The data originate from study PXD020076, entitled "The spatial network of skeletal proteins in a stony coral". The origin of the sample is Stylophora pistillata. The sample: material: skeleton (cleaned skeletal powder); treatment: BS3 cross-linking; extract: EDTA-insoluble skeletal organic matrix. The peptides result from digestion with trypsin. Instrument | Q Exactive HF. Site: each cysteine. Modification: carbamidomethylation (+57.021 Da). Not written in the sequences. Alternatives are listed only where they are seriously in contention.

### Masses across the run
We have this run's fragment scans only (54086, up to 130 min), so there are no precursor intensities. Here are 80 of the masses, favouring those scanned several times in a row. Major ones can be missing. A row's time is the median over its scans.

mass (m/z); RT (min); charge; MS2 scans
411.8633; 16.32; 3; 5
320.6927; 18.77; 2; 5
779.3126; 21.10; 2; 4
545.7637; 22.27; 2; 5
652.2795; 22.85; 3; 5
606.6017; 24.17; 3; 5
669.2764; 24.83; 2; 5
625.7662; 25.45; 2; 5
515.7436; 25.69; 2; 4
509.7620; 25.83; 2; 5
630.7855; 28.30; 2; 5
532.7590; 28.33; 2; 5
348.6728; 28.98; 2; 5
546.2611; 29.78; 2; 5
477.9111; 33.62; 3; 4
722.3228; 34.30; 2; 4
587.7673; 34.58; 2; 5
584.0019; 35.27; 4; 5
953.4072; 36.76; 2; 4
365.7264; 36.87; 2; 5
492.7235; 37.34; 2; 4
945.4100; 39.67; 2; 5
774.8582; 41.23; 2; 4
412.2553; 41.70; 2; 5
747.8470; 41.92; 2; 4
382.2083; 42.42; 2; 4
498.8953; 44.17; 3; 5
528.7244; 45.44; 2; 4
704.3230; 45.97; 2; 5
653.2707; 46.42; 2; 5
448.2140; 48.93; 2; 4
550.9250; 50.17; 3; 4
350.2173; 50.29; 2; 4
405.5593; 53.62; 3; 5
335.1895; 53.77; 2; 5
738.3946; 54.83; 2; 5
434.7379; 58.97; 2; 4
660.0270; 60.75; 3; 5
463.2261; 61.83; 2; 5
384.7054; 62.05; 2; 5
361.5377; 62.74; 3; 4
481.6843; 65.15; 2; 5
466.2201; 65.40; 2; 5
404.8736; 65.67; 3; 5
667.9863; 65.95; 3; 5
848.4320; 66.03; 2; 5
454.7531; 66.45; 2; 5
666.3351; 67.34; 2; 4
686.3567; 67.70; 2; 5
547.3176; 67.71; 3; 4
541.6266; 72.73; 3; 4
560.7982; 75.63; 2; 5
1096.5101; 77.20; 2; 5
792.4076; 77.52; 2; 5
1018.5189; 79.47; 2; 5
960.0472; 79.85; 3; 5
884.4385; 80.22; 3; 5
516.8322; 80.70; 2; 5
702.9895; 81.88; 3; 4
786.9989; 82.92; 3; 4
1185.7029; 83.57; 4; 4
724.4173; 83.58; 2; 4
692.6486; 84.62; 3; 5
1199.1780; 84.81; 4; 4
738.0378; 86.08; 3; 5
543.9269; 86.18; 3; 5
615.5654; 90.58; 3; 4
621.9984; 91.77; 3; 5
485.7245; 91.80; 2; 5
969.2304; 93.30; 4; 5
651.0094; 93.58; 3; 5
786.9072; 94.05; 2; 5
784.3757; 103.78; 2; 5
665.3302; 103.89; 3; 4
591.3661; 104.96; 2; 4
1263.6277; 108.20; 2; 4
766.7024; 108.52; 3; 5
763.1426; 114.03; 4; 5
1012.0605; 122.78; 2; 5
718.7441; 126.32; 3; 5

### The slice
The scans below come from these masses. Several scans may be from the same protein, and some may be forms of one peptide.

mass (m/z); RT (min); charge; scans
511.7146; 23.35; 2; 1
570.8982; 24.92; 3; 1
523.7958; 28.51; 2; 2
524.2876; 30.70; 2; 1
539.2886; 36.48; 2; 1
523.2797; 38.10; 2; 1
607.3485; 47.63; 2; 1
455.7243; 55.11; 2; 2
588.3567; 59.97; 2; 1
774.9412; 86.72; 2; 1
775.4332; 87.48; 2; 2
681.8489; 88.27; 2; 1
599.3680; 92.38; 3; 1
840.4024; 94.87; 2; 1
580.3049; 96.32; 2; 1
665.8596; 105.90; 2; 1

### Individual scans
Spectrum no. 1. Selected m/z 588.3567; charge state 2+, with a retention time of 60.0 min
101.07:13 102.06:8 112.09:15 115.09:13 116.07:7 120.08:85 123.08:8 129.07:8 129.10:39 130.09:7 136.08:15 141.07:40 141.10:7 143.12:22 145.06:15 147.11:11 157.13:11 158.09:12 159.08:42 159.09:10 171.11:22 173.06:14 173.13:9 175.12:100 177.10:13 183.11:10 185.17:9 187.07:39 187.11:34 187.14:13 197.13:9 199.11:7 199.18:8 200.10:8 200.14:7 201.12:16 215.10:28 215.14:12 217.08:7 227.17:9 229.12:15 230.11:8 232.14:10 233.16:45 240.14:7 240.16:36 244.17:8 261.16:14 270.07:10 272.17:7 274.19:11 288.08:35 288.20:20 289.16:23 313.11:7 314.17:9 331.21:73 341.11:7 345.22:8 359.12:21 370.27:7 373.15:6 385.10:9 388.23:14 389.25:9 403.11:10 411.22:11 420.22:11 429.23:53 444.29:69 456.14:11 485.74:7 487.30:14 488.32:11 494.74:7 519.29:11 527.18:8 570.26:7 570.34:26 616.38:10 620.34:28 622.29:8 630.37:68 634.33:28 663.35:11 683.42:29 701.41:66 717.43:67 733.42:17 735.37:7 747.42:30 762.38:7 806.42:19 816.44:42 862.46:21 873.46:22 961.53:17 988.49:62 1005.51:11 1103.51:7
Best candidate: unidentified

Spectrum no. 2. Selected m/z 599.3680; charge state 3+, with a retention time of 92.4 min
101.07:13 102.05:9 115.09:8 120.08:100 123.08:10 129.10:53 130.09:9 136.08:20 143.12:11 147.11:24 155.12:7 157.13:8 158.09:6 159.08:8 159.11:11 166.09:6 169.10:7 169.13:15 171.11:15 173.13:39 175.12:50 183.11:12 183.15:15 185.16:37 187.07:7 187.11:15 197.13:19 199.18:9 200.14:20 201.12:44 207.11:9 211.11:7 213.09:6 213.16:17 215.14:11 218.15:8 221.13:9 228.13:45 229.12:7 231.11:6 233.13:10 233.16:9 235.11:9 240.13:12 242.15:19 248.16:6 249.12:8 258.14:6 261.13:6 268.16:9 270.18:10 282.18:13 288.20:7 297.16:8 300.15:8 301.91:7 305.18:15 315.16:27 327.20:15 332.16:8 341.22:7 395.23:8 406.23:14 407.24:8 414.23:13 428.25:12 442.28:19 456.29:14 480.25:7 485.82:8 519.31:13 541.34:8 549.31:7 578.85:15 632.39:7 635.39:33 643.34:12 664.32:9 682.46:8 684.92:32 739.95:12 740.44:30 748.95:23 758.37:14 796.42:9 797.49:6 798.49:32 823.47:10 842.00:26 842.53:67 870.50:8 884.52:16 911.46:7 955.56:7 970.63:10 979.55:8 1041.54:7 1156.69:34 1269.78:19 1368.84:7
Best candidate: LSVQVLGEKPLLLTSAK (firm)
From: Polycystic kidney disease protein 1-like 1 (PKD1L1, A0A2B4SPA5)
Fragment annotation: [(147.11, "y1"), (218.15, "y2"), (305.18, "y3"), (406.23, "y4"), (519.31, "y5"), (632.39, "y6"), (842.53, "y8"), (970.63, "y9"), (485.82, "y9^2+"), (1156.69, "y11"), (578.85, "y11^2+"), (1269.78, "y12"), (635.39, "y12^2+"), (1368.84, "y13"), (684.92, "y13^2+"), (748.95, "y14^2+"), (798.49, "y15^2+"), (842.00, "y16^2+"), (201.12, "b2"), (428.25, "b4"), (129.10, "y1-H2O"), (130.09, "y1-NH3"), (200.14, "y2-H2O"), (739.95, "y14-H2O^2+"), (740.44, "y14-NH3^2+"), (183.11, "b2-H2O"), (282.18, "b3-H2O"), (173.13, "a2"), (270.18, "int(VLG)"), (297.16, "int(SVQ-H2O)"), (300.15, "int(LGE)"), (315.16, "int(SVQ)"), (327.20, "int(VQV)"), (341.22, "int(QVL)"), (414.23, "int(SVQV)"), (101.07, "imm(Q)"), (102.05, "imm(E)")]

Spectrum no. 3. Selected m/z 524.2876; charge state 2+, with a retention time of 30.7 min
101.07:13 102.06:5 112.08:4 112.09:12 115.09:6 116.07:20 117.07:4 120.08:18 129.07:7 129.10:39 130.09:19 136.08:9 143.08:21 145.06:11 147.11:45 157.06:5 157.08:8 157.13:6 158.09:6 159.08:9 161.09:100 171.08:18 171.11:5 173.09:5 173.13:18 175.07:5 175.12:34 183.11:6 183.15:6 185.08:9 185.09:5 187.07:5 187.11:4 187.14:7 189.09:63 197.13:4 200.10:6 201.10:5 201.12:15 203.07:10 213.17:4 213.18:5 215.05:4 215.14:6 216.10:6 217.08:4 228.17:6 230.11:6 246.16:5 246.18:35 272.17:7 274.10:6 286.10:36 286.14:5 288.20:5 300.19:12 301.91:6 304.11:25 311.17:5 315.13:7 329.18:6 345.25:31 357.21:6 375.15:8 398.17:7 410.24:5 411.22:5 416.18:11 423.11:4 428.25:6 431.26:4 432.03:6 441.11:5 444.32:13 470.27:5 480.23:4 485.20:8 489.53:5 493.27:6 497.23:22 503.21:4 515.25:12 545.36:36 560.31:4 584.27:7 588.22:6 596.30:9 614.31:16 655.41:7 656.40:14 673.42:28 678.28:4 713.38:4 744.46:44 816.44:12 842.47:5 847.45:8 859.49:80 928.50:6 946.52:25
Best candidate: TSN(+0.98)AQTVVVK (firm)
From: Low-density lipoprotein receptor-related protein 8 (LRP8, A0A2B4RUZ0)
Fragment annotation: [(147.11, "y1"), (246.18, "y2"), (345.25, "y3"), (444.32, "y4"), (545.36, "y5"), (673.42, "y6"), (744.46, "y7"), (859.49, "y8"), (946.52, "y9"), (189.09, "b2"), (304.11, "b3"), (375.15, "b4"), (503.21, "b5"), (129.10, "y1-H2O"), (130.09, "y1-NH3"), (228.17, "y2-H2O"), (655.41, "y6-H2O"), (656.40, "y6-NH3"), (842.47, "y8-NH3"), (928.50, "y9-H2O"), (171.08, "b2-H2O"), (286.10, "b3-H2O"), (485.20, "b5-H2O"), (161.09, "a2"), (159.08, "int(N(+0.98)A-CO)"), (173.13, "int(TV-CO)"), (175.07, "int(SN(+0.98)-CO)"), (183.11, "int(TV-H2O)"), (187.07, "int(N(+0.98)A)"), (200.10, "int(AQ)"), (201.12, "int(TV)"), (203.07, "int(SN(+0.98))"), (230.11, "int(QT)"), (274.10, "int(SN(+0.98)A)"), (300.19, "int(TVV)"), (311.17, "int(QTV-H2O)"), (315.13, "int(N(+0.98)AQ)"), (329.18, "int(QTV)"), (416.18, "int(N(+0.98)AQT)"), (428.25, "int(QTVV)"), (101.07, "imm(Q)")]

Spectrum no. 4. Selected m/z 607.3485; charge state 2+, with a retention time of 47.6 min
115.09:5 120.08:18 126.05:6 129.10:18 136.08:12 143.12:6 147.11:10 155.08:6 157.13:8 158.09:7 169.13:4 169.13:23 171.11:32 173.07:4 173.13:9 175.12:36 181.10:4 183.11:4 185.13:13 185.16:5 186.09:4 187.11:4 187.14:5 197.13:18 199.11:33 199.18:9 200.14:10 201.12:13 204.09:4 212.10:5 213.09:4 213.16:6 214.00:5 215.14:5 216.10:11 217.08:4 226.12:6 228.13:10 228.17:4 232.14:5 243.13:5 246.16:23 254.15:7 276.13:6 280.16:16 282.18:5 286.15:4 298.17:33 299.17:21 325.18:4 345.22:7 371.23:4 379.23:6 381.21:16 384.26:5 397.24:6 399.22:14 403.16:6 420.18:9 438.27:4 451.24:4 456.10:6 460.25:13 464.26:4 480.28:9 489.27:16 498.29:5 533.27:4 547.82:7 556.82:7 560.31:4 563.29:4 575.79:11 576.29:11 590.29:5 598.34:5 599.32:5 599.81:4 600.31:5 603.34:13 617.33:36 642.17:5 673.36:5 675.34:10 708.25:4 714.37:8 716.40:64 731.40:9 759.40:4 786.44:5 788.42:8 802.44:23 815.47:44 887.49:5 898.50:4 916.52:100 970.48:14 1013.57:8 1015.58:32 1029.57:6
Best candidate: TPVTVVQSVQR (firm)
From: long-chain-fatty-acid--CoA ligase (acsbg2, A0A2B4SCJ5)
Fragment annotation: [(175.12, "y1"), (489.27, "y4"), (617.33, "y5"), (716.40, "y6"), (815.47, "y7"), (916.52, "y8"), (1015.58, "y9"), (556.82, "y10^2+"), (199.11, "b2"), (298.17, "b3"), (399.22, "b4"), (498.29, "b5"), (158.09, "y1-NH3"), (286.15, "y2-NH3"), (599.32, "y5-H2O"), (600.31, "y5-NH3"), (898.50, "y8-H2O"), (547.82, "y10-H2O^2+"), (181.10, "b2-H2O"), (280.16, "b3-H2O"), (381.21, "b4-H2O"), (480.28, "b5-H2O"), (171.11, "a2"), (371.23, "a4"), (598.34, "prec-H2O^2+"), (169.13, "int(PV-CO)"), (173.13, "int(VT-CO)"), (183.11, "int(VT-H2O)"), (187.11, "int(SV)"), (197.13, "int(PV)"), (200.14, "int(VQ-CO)"), (201.12, "int(VT)"), (216.10, "int(QS)"), (228.13, "int(VQ)"), (397.24, "int(PVTV)")]

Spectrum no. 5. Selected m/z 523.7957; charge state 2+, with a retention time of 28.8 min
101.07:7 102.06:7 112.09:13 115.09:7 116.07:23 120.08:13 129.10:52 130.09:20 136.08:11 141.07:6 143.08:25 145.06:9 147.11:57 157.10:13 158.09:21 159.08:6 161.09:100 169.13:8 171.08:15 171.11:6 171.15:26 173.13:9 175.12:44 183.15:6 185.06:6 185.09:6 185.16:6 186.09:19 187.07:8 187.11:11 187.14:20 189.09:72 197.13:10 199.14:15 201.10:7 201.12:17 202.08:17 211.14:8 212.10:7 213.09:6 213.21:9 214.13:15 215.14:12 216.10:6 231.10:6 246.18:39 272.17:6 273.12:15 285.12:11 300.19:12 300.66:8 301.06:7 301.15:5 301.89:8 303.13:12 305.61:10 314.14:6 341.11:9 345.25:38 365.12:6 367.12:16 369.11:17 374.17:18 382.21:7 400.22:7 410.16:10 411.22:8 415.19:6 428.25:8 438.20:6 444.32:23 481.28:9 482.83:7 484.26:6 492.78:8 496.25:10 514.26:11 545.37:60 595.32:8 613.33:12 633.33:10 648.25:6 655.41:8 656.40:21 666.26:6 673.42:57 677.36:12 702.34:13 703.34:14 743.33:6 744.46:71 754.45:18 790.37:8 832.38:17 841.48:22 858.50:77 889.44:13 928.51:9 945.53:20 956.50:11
Relative to scan 3, this peptide measures about 0.98 Da lighter. Recurring here: that scan's b2, y1, y2, y3, y4, y5, y6 and y7. Shifted by that mass: that scan's b3 to 303.13, b4 to 374.17, y8 to 858.50, y9 to 945.53.
Best candidate: TSNAQTVVVK (firm)
From: Low-density lipoprotein receptor-related protein 8 (LRP8, A0A2B4RUZ0)
Fragment annotation: [(147.11, "y1"), (246.18, "y2"), (345.25, "y3"), (444.32, "y4"), (545.37, "y5"), (673.42, "y6"), (744.46, "y7"), (858.50, "y8"), (945.53, "y9"), (189.09, "b2"), (303.13, "b3"), (374.17, "b4"), (702.34, "b7"), (129.10, "y1-H2O"), (130.09, "y1-NH3"), (655.41, "y6-H2O"), (656.40, "y6-NH3"), (841.48, "y8-NH3"), (928.51, "y9-NH3"), (171.08, "b2-H2O"), (285.12, "b3-H2O"), (161.09, "a2"), (158.09, "int(NA-CO)"), (171.15, "int(VV-CO)"), (173.13, "int(TV-CO)"), (186.09, "int(NA)"), (199.14, "int(VV)"), (201.12, "int(TV)"), (202.08, "int(SN)"), (273.12, "int(SNA)"), (300.19, "int(TVV)"), (301.15, "int(AQT)"), (314.14, "int(NAQ)"), (400.22, "int(AQTV)"), (415.19, "int(NAQT)"), (428.25, "int(QTVV)"), (101.07, "imm(Q)")]

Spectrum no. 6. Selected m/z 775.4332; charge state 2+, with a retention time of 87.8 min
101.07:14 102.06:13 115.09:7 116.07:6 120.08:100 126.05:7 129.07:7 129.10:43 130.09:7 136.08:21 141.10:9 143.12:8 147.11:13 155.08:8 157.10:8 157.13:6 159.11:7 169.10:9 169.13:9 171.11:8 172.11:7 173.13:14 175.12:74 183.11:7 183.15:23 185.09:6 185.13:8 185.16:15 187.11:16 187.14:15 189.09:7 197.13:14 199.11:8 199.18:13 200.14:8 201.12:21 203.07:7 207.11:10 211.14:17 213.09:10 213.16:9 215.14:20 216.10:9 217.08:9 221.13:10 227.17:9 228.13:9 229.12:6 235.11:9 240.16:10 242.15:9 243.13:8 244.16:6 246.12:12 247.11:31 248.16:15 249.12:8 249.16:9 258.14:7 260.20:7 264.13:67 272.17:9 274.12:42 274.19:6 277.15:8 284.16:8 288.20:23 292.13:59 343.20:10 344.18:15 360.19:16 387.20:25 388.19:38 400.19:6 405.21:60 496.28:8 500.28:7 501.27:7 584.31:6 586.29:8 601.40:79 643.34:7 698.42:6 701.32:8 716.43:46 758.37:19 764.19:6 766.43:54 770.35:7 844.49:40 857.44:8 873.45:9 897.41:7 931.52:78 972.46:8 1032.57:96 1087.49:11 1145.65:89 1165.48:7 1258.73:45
Best candidate: QYILTSQN(+0.98)SLIIR (firm)
From: MAM domain-containing glycosylphosphatidylinositol anchor protein 2 (Mdga2, A0A2B4RYV0)
Fragment annotation: [(175.12, "y1"), (288.20, "y2"), (601.40, "y5"), (716.43, "y6"), (844.49, "y7"), (931.52, "y8"), (1032.57, "y9"), (1145.65, "y10"), (1258.73, "y11"), (292.13, "b2"), (405.21, "b3"), (698.42, "y6-H2O"), (274.12, "b2-H2O"), (387.20, "b3-H2O"), (388.19, "b3-NH3"), (500.28, "b4-H2O"), (501.27, "b4-NH3"), (101.07, "a1"), (264.13, "a2"), (766.43, "prec-H2O^2+"), (173.13, "int(SL-CO)"), (183.11, "int(SL-H2O)"), (187.14, "int(LT-CO)"), (189.09, "int(TS)"), (197.13, "int(LT-H2O)"), (199.18, "int(IL-CO)"), (201.12, "int(SL)"), (203.07, "int(N(+0.98)S)"), (215.14, "int(LT)"), (216.10, "int(SQ)"), (227.17, "int(IL)"), (249.16, "int(YI-CO)"), (277.15, "int(YI)"), (136.08, "imm(Y)")]

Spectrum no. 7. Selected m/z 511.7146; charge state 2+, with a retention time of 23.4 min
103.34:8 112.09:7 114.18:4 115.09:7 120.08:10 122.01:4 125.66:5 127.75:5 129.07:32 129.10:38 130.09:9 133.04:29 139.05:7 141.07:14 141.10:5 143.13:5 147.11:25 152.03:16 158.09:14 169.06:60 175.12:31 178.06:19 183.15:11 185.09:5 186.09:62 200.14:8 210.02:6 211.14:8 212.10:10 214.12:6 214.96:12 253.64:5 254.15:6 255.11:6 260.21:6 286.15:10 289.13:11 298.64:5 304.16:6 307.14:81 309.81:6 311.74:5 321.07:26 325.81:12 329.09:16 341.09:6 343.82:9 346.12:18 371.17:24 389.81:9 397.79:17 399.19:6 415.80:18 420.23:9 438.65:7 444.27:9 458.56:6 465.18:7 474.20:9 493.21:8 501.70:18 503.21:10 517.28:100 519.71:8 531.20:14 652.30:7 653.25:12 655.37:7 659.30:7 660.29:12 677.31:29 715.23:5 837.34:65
Best candidate: GQCCPICK (firm)
From: Protein kinase C-binding protein NELL2 (nell2, A0A2B4S1E1)
Fragment annotation: [(147.11, "y1"), (307.14, "y2"), (420.23, "y3"), (517.28, "y4"), (677.31, "y5"), (837.34, "y6"), (186.09, "b2"), (346.12, "b3"), (129.10, "y1-H2O"), (130.09, "y1-NH3"), (289.13, "y2-H2O"), (660.29, "y5-NH3"), (169.06, "b2-NH3"), (329.09, "b3-NH3"), (158.09, "a2"), (183.15, "int(PI-CO)"), (211.14, "int(PI)"), (321.07, "int(CC)"), (371.17, "int(CPI)"), (531.20, "int(CCPI)"), (133.04, "imm(C(cam))")]

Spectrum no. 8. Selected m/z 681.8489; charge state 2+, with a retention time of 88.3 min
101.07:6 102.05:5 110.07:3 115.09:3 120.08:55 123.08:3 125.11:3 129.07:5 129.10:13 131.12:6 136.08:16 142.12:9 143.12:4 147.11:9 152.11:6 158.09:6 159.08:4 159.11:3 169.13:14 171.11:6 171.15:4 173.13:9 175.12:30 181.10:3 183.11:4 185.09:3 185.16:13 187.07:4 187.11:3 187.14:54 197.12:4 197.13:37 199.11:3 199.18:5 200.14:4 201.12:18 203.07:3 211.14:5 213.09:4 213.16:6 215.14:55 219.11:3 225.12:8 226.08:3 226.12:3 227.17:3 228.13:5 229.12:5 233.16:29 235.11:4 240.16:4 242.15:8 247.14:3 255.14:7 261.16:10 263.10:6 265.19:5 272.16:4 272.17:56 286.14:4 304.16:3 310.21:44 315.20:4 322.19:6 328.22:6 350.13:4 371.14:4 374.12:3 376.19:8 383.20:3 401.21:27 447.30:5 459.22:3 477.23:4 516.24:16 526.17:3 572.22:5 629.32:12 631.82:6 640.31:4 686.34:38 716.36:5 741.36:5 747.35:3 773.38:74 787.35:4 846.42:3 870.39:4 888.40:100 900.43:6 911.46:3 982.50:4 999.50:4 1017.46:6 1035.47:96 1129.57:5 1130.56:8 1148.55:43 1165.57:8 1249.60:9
Best candidate: LTLFDSGLDEPR (firm)
From: Low-density lipoprotein receptor-related protein 8 (LRP8, A0A2B4RUZ0)
Fragment annotation: [(175.12, "y1"), (272.17, "y2"), (401.21, "y3"), (516.24, "y4"), (629.32, "y5"), (686.34, "y6"), (773.38, "y7"), (888.40, "y8"), (1035.47, "y9"), (1148.55, "y10"), (1249.60, "y11"), (215.14, "b2"), (328.22, "b3"), (158.09, "y1-NH3"), (255.14, "y2-NH3"), (383.20, "y3-H2O"), (870.39, "y8-H2O"), (1017.46, "y9-H2O"), (197.13, "b2-H2O"), (310.21, "b3-H2O"), (716.36, "b7-H2O"), (187.14, "a2"), (143.12, "int(GL-CO)"), (171.11, "int(GL)"), (201.12, "int(LD-CO)"), (203.07, "int(DS)"), (229.12, "int(LD)"), (233.16, "int(LF-CO)"), (235.11, "int(FD-CO)"), (261.16, "int(LF)"), (263.10, "int(FD)"), (286.14, "int(GLD)"), (350.13, "int(FDS)"), (376.19, "int(LFD)"), (477.23, "int(TLFD)"), (102.05, "imm(E)"), (120.08, "imm(F)")]

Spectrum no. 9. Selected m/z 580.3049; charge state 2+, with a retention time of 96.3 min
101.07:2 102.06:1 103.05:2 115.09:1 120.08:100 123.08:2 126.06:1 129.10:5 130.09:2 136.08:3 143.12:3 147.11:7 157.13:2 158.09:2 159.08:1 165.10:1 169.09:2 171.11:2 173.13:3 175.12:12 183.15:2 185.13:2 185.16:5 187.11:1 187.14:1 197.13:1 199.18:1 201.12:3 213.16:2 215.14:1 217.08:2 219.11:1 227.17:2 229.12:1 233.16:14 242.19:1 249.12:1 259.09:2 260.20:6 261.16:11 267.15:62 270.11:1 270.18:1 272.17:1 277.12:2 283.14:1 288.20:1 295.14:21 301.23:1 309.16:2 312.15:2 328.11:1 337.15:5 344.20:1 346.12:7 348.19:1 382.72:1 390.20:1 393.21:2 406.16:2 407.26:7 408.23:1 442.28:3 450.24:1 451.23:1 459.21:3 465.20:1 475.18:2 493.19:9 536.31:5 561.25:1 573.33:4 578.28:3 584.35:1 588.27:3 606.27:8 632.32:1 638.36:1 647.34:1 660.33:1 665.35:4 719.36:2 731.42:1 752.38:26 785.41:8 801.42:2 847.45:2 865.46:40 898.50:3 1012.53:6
Best candidate: FFLSEEFIK (firm)
From: Polycystic kidney disease protein 1-like 1 (PKD1L1, A0A2B4SPA5)
Fragment annotation: [(147.11, "y1"), (260.20, "y2"), (407.26, "y3"), (536.31, "y4"), (665.35, "y5"), (752.38, "y6"), (865.46, "y7"), (1012.53, "y8"), (295.14, "b2"), (408.23, "b3"), (129.10, "y1-H2O"), (130.09, "y1-NH3"), (242.19, "y2-H2O"), (647.34, "y5-H2O"), (847.45, "y7-H2O"), (267.15, "a2"), (173.13, "int(LS-CO)"), (201.12, "int(LS)"), (217.08, "int(SE)"), (233.16, "int(FL-CO)"), (249.12, "int(EF-CO)"), (259.09, "int(EE)"), (261.16, "int(FL)"), (277.12, "int(EF)"), (328.11, "int(SEE-H2O)"), (346.12, "int(SEE)"), (348.19, "int(FLS)"), (390.20, "int(EFI)"), (406.16, "int(EEF)"), (459.21, "int(LSEE)"), (493.19, "int(SEEF)"), (102.06, "imm(E)"), (120.08, "imm(F)")]

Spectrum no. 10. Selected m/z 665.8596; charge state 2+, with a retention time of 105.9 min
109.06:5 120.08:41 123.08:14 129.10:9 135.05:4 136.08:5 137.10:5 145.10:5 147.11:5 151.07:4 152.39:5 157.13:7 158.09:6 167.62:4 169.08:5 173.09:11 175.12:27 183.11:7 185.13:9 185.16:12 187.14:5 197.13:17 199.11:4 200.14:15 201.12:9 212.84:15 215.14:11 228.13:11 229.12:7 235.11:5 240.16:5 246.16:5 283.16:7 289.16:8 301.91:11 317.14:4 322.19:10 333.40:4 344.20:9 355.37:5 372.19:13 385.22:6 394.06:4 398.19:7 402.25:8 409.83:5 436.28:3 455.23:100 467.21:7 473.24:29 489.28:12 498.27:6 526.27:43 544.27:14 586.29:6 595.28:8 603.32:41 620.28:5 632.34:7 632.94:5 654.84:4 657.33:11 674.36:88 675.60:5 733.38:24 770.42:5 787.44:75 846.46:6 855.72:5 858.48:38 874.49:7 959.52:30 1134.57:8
Best candidate: (-17.03)-QFITALANSLNR (firm)
From: Polycystic kidney disease protein 1-like 1 (PKD1L1, A0A2B4SPA5)
Fragment annotation: [(175.12, "y1"), (289.16, "y2"), (402.25, "y3"), (489.28, "y4"), (603.32, "y5"), (674.36, "y6"), (787.44, "y7"), (858.48, "y8"), (959.52, "y9"), (372.19, "b3"), (473.24, "b4"), (544.27, "b5"), (158.09, "y1-NH3"), (385.22, "y3-NH3"), (586.29, "y5-NH3"), (657.33, "y6-NH3"), (770.42, "y7-NH3"), (455.23, "b4-H2O"), (526.27, "b5-H2O"), (344.20, "a3"), (145.10, "int(TA-CO)"), (157.13, "int(AL-CO)"), (173.09, "int(TA)"), (183.11, "int(SL-H2O)"), (185.13, "int(AL)"), (187.14, "int(IT-CO)"), (197.13, "int(IT-H2O)"), (200.14, "int(LN-CO)"), (201.12, "int(SL)"), (215.14, "int(IT)"), (228.13, "int(LN)"), (120.08, "imm(F)")]

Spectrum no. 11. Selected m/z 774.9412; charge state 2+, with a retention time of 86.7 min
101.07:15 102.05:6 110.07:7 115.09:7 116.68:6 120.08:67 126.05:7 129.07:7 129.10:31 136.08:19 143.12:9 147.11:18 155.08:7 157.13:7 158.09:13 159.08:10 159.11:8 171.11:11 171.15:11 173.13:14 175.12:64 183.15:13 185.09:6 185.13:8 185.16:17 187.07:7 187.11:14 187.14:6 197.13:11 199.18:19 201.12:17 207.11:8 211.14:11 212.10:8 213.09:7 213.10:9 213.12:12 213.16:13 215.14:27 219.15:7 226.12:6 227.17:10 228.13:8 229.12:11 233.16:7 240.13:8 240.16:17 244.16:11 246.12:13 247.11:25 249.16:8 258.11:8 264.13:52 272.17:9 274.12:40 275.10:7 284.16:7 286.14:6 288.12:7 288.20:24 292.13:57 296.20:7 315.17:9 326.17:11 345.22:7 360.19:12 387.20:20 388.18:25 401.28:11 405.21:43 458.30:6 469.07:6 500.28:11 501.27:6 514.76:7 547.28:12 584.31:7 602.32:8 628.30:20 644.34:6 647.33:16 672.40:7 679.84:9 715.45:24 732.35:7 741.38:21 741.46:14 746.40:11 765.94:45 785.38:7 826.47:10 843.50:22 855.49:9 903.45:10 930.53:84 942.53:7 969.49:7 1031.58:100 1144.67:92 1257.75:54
Compared with scan 6, this peptide measures about 0.98 Da lighter. Shared peaks include that scan's b2, b3, y1 and y2. Shifted by that mass: scan 6's y6 to 715.45, y7 to 843.50, y8 to 930.53, y9 to 1031.58, y10 to 1144.67.
Best candidate: QYILTSQNSLIIR (firm)
From: MAM domain-containing glycosylphosphatidylinositol anchor protein 2 (Mdga2, A0A2B4RYV0)
Fragment annotation: [(175.12, "y1"), (288.20, "y2"), (401.28, "y3"), (715.45, "y6"), (843.50, "y7"), (930.53, "y8"), (1031.58, "y9"), (1144.67, "y10"), (1257.75, "y11"), (292.13, "b2"), (405.21, "b3"), (158.09, "y1-NH3"), (826.47, "y7-NH3"), (274.12, "b2-H2O"), (275.10, "b2-NH3"), (387.20, "b3-H2O"), (388.18, "b3-NH3"), (500.28, "b4-H2O"), (501.27, "b4-NH3"), (602.32, "b5-NH3"), (101.07, "a1"), (264.13, "a2"), (765.94, "prec-H2O^2+"), (173.13, "int(SL-CO)"), (187.14, "int(LT-CO)"), (197.13, "int(LT-H2O)"), (199.18, "int(IL-CO)"), (201.12, "int(SL)"), (215.14, "int(LT)"), (227.17, "int(IL)"), (315.17, "int(NSL)"), (136.08, "imm(Y)")]

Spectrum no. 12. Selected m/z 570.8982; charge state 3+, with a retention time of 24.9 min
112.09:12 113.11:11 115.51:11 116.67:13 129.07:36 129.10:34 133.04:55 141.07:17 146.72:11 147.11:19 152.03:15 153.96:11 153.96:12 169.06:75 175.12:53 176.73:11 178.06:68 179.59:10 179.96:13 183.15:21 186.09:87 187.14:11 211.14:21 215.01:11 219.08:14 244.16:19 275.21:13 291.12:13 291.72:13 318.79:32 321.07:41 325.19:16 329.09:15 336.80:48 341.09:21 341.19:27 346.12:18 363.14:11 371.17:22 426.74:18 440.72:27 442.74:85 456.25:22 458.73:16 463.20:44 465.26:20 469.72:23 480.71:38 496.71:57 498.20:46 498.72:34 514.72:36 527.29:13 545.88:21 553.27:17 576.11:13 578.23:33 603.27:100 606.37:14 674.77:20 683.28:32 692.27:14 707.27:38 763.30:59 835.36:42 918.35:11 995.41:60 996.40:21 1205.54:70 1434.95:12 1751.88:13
Relative to scan 7, the neutral mass is about 688.26 Da heavier. Shared peaks include that scan's b2 and b3. Moved by the same mass: scan 7's y1 to 835.36 (y6 here), y2 to 995.41 (y7 here), y4 to 1205.54 (y9 here).
Best candidate: GQCCPICKEDQCR (firm)
From: Protein kinase C-binding protein NELL2 (nell2, A0A2B4S1E1)
Fragment annotation: [(175.12, "y1"), (463.20, "y3"), (578.23, "y4"), (707.27, "y5"), (835.36, "y6"), (995.41, "y7"), (498.20, "y7^2+"), (1205.54, "y9"), (603.27, "y9^2+"), (683.28, "y10^2+"), (763.30, "y11^2+"), (186.09, "b2"), (346.12, "b3"), (674.77, "y10-NH3^2+"), (169.06, "b2-NH3"), (329.09, "b3-NH3"), (371.17, "int(CPI)"), (112.09, "imm(R-NH3)"), (133.04, "imm(C(cam))")]

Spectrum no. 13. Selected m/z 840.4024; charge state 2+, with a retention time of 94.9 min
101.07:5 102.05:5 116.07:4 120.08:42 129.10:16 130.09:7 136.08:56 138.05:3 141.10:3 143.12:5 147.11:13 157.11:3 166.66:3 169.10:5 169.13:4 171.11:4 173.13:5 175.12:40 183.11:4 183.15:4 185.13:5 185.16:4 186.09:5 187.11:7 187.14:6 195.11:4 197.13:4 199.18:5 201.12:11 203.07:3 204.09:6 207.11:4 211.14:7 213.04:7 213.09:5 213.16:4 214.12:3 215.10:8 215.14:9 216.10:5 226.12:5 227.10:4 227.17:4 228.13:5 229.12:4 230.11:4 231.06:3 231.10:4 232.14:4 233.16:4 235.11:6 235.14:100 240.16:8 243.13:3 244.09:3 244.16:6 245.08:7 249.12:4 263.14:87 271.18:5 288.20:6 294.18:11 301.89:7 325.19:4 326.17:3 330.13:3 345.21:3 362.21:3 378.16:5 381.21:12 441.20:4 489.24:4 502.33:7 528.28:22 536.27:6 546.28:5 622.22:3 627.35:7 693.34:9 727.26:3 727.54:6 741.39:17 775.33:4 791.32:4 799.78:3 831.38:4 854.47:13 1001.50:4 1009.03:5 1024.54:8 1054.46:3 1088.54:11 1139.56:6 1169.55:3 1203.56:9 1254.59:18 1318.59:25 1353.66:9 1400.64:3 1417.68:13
Best candidate: VYVDDSM(+15.99)INVFSFK (firm)
From: Protein kinase C-binding protein NELL2 (nell2, A0A2B4S1E1)
Fragment annotation: [(147.11, "y1"), (294.18, "y2"), (381.21, "y3"), (528.28, "y4"), (627.35, "y5"), (741.39, "y6"), (854.47, "y7"), (1001.50, "y8"), (1088.54, "y9"), (1203.56, "y10"), (1318.59, "y11"), (263.14, "b2"), (362.21, "b3"), (129.10, "y1-H2O"), (130.09, "y1-NH3"), (1024.54, "y9-CH4SO"), (1139.56, "y10-CH4SO"), (1254.59, "y11-CH4SO"), (1353.66, "y12-CH4SO"), (1400.64, "y12-NH3"), (235.14, "a2"), (187.11, "int(VD-CO)"), (203.07, "int(DS)"), (207.11, "int(FS-CO)"), (214.12, "int(NV)"), (215.10, "int(VD)"), (228.13, "int(IN)"), (231.06, "int(DD)"), (235.11, "int(FS)"), (330.13, "int(VDD)"), (378.16, "int(YVD)"), (120.08, "imm(F)"), (136.08, "imm(Y)")]

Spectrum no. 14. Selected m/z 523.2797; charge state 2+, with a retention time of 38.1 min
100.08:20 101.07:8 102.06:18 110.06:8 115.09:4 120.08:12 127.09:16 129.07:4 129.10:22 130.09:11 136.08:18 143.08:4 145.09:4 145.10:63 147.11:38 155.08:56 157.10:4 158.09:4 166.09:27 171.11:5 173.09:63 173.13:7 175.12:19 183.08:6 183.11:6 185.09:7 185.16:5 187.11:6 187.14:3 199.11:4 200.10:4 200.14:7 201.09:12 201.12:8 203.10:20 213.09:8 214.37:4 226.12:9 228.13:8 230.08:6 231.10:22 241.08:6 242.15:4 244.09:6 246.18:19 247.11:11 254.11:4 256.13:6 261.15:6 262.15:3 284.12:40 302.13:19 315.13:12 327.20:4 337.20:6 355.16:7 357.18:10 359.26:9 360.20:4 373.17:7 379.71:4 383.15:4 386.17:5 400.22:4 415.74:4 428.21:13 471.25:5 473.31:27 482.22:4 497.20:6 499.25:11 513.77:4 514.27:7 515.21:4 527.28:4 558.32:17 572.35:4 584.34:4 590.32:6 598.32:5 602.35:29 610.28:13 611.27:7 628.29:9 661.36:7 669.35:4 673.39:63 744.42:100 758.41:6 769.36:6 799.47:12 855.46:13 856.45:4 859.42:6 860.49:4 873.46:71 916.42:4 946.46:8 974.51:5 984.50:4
Best candidate: ATEAAENLVK (firm)
From: Polycystic kidney disease protein 1-like 1 (PKD1L1, A0A2B4SPA5)
Fragment annotation: [(147.11, "y1"), (246.18, "y2"), (359.26, "y3"), (473.31, "y4"), (602.35, "y5"), (673.39, "y6"), (337.20, "y6^2+"), (744.42, "y7"), (873.46, "y8"), (974.51, "y9"), (173.09, "b2"), (302.13, "b3"), (373.17, "b4"), (129.10, "y1-H2O"), (130.09, "y1-NH3"), (584.34, "y5-H2O"), (855.46, "y8-H2O"), (155.08, "b2-H2O"), (284.12, "b3-H2O"), (355.16, "b4-H2O"), (145.10, "a2"), (514.27, "prec-H2O^2+"), (115.09, "int(AA-CO)"), (143.08, "int(AA)"), (183.08, "int(EA-H2O)"), (200.14, "int(NL-CO)"), (201.09, "int(EA)"), (203.10, "int(TE-CO)"), (213.09, "int(TE-H2O)"), (228.13, "int(NL)"), (231.10, "int(TE)"), (244.09, "int(EN)"), (315.13, "int(AEN)"), (327.20, "int(NLV)"), (357.18, "int(ENL)"), (386.17, "int(AAEN)"), (428.21, "int(AENL)"), (102.06, "imm(E)")]

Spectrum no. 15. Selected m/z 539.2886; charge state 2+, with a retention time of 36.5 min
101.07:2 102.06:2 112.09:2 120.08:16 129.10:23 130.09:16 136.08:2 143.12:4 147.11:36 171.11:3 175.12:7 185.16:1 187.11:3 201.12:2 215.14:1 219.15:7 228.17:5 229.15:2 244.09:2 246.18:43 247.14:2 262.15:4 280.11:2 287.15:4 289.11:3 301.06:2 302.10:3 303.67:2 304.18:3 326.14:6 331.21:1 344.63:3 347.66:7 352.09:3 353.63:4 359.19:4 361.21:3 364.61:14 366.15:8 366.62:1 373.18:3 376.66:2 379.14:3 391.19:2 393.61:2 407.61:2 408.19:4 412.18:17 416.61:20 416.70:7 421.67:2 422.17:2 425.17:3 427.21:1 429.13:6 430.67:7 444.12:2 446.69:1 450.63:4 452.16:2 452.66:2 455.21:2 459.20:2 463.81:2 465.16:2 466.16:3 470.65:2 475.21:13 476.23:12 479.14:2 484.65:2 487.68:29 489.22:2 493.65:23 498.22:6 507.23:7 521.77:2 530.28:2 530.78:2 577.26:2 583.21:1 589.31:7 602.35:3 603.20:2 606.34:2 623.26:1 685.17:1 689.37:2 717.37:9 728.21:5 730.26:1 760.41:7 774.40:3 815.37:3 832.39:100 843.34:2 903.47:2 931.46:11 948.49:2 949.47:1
Best candidate: FRGDLQDVK (firm)
From: Protein kinase C-binding protein NELL2 (nell2, A0A2B4S1E1)
Fragment annotation: [(147.11, "y1"), (246.18, "y2"), (361.21, "y3"), (602.35, "y5"), (774.40, "y7"), (304.18, "b2"), (476.23, "b4"), (589.31, "b5"), (717.37, "b6"), (359.19, "b6^2+"), (832.39, "b7"), (416.70, "b7^2+"), (931.46, "b8"), (129.10, "y1-H2O"), (130.09, "y1-NH3"), (228.17, "y2-H2O"), (229.15, "y2-NH3"), (287.15, "b2-NH3"), (459.20, "b4-NH3"), (815.37, "b7-NH3"), (408.19, "b7-NH3^2+"), (689.37, "a6"), (903.47, "a8"), (530.28, "prec-H2O^2+"), (530.78, "prec-NH3^2+"), (244.09, "int(QD)"), (101.07, "imm(Q)"), (112.09, "imm(R-NH3)"), (120.08, "imm(F)")]

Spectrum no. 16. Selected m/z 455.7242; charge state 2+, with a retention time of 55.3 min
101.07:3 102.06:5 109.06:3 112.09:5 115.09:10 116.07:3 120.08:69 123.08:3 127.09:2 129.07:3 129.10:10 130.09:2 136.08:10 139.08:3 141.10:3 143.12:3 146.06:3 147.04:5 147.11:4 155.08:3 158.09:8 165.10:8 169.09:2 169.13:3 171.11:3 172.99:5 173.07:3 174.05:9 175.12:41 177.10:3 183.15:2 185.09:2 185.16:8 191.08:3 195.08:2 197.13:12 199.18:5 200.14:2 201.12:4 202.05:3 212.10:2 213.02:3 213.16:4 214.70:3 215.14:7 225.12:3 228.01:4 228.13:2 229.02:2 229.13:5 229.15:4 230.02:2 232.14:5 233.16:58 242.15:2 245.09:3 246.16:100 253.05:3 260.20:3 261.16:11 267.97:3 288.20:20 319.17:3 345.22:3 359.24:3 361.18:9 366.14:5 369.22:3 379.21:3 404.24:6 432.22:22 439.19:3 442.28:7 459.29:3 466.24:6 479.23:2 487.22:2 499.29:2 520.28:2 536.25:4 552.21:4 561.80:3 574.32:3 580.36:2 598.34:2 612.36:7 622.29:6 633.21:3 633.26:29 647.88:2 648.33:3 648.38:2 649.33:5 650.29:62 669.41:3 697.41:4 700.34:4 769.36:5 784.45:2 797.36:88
Best candidate: IFW(+31.99)ADAR (good)
From: Low-density lipoprotein receptor-related protein 8 (LRP8, A0A2B4RUZ0)
Fragment annotation: [(175.12, "y1"), (246.16, "y2"), (361.18, "y3"), (432.22, "y4"), (650.29, "y5"), (797.36, "y6"), (261.16, "b2"), (479.23, "b3"), (158.09, "y1-NH3"), (229.13, "y2-NH3"), (633.26, "y5-NH3"), (233.16, "a2"), (366.14, "int(FW(+31.99))"), (552.21, "int(FW(+31.99)AD)"), (112.09, "imm(R-NH3)"), (120.08, "imm(F)")]

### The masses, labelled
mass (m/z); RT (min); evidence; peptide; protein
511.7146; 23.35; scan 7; GQCCPICK; nell2
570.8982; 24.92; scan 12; GQCCPICKEDQCR; nell2
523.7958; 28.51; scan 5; TSNAQTVVVK; LRP8
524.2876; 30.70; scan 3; TSN(+0.98)AQTVVVK; LRP8
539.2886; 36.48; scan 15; FRGDLQDVK; nell2
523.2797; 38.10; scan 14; ATEAAENLVK; PKD1L1
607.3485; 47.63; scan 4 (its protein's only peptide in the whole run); TPVTVVQSVQR; acsbg2 (rests on one peptide)
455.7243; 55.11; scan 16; IFW(+31.99)ADAR; LRP8
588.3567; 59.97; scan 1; unassigned; -
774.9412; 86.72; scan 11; QYILTSQNSLIIR; Mdga2
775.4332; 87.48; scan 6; QYILTSQN(+0.98)SLIIR; Mdga2
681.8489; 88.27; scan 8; LTLFDSGLDEPR; LRP8
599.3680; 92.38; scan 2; LSVQVLGEKPLLLTSAK; PKD1L1
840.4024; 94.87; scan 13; VYVDDSM(+15.99)INVFSFK; nell2
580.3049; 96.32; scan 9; FFLSEEFIK; PKD1L1
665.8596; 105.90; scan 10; (-17.03)-QFITALANSLNR; PKD1L1

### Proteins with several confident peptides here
- Scans 2, 9, 10 and 14: 4 peptides of Polycystic kidney disease protein 1-like 1 (PKD1L1, A0A2B4SPA5). These scans cover residues 1248-1259, 1347-1355, 1392-1401 and 1404-1420 of its 3230 residues.
- Scans 3, 5, 8 and 16: 3 peptides of Low-density lipoprotein receptor-related protein 8 (LRP8, A0A2B4RUZ0). These scans cover residues 601-610, 695-706 and 763-769 of its 1121 residues.
- Scans 7, 12, 13 and 15: 4 peptides of Protein kinase C-binding protein NELL2 (nell2, A0A2B4S1E1). These scans cover residues 178-191, 223-231 and 349-361 of its 445 residues.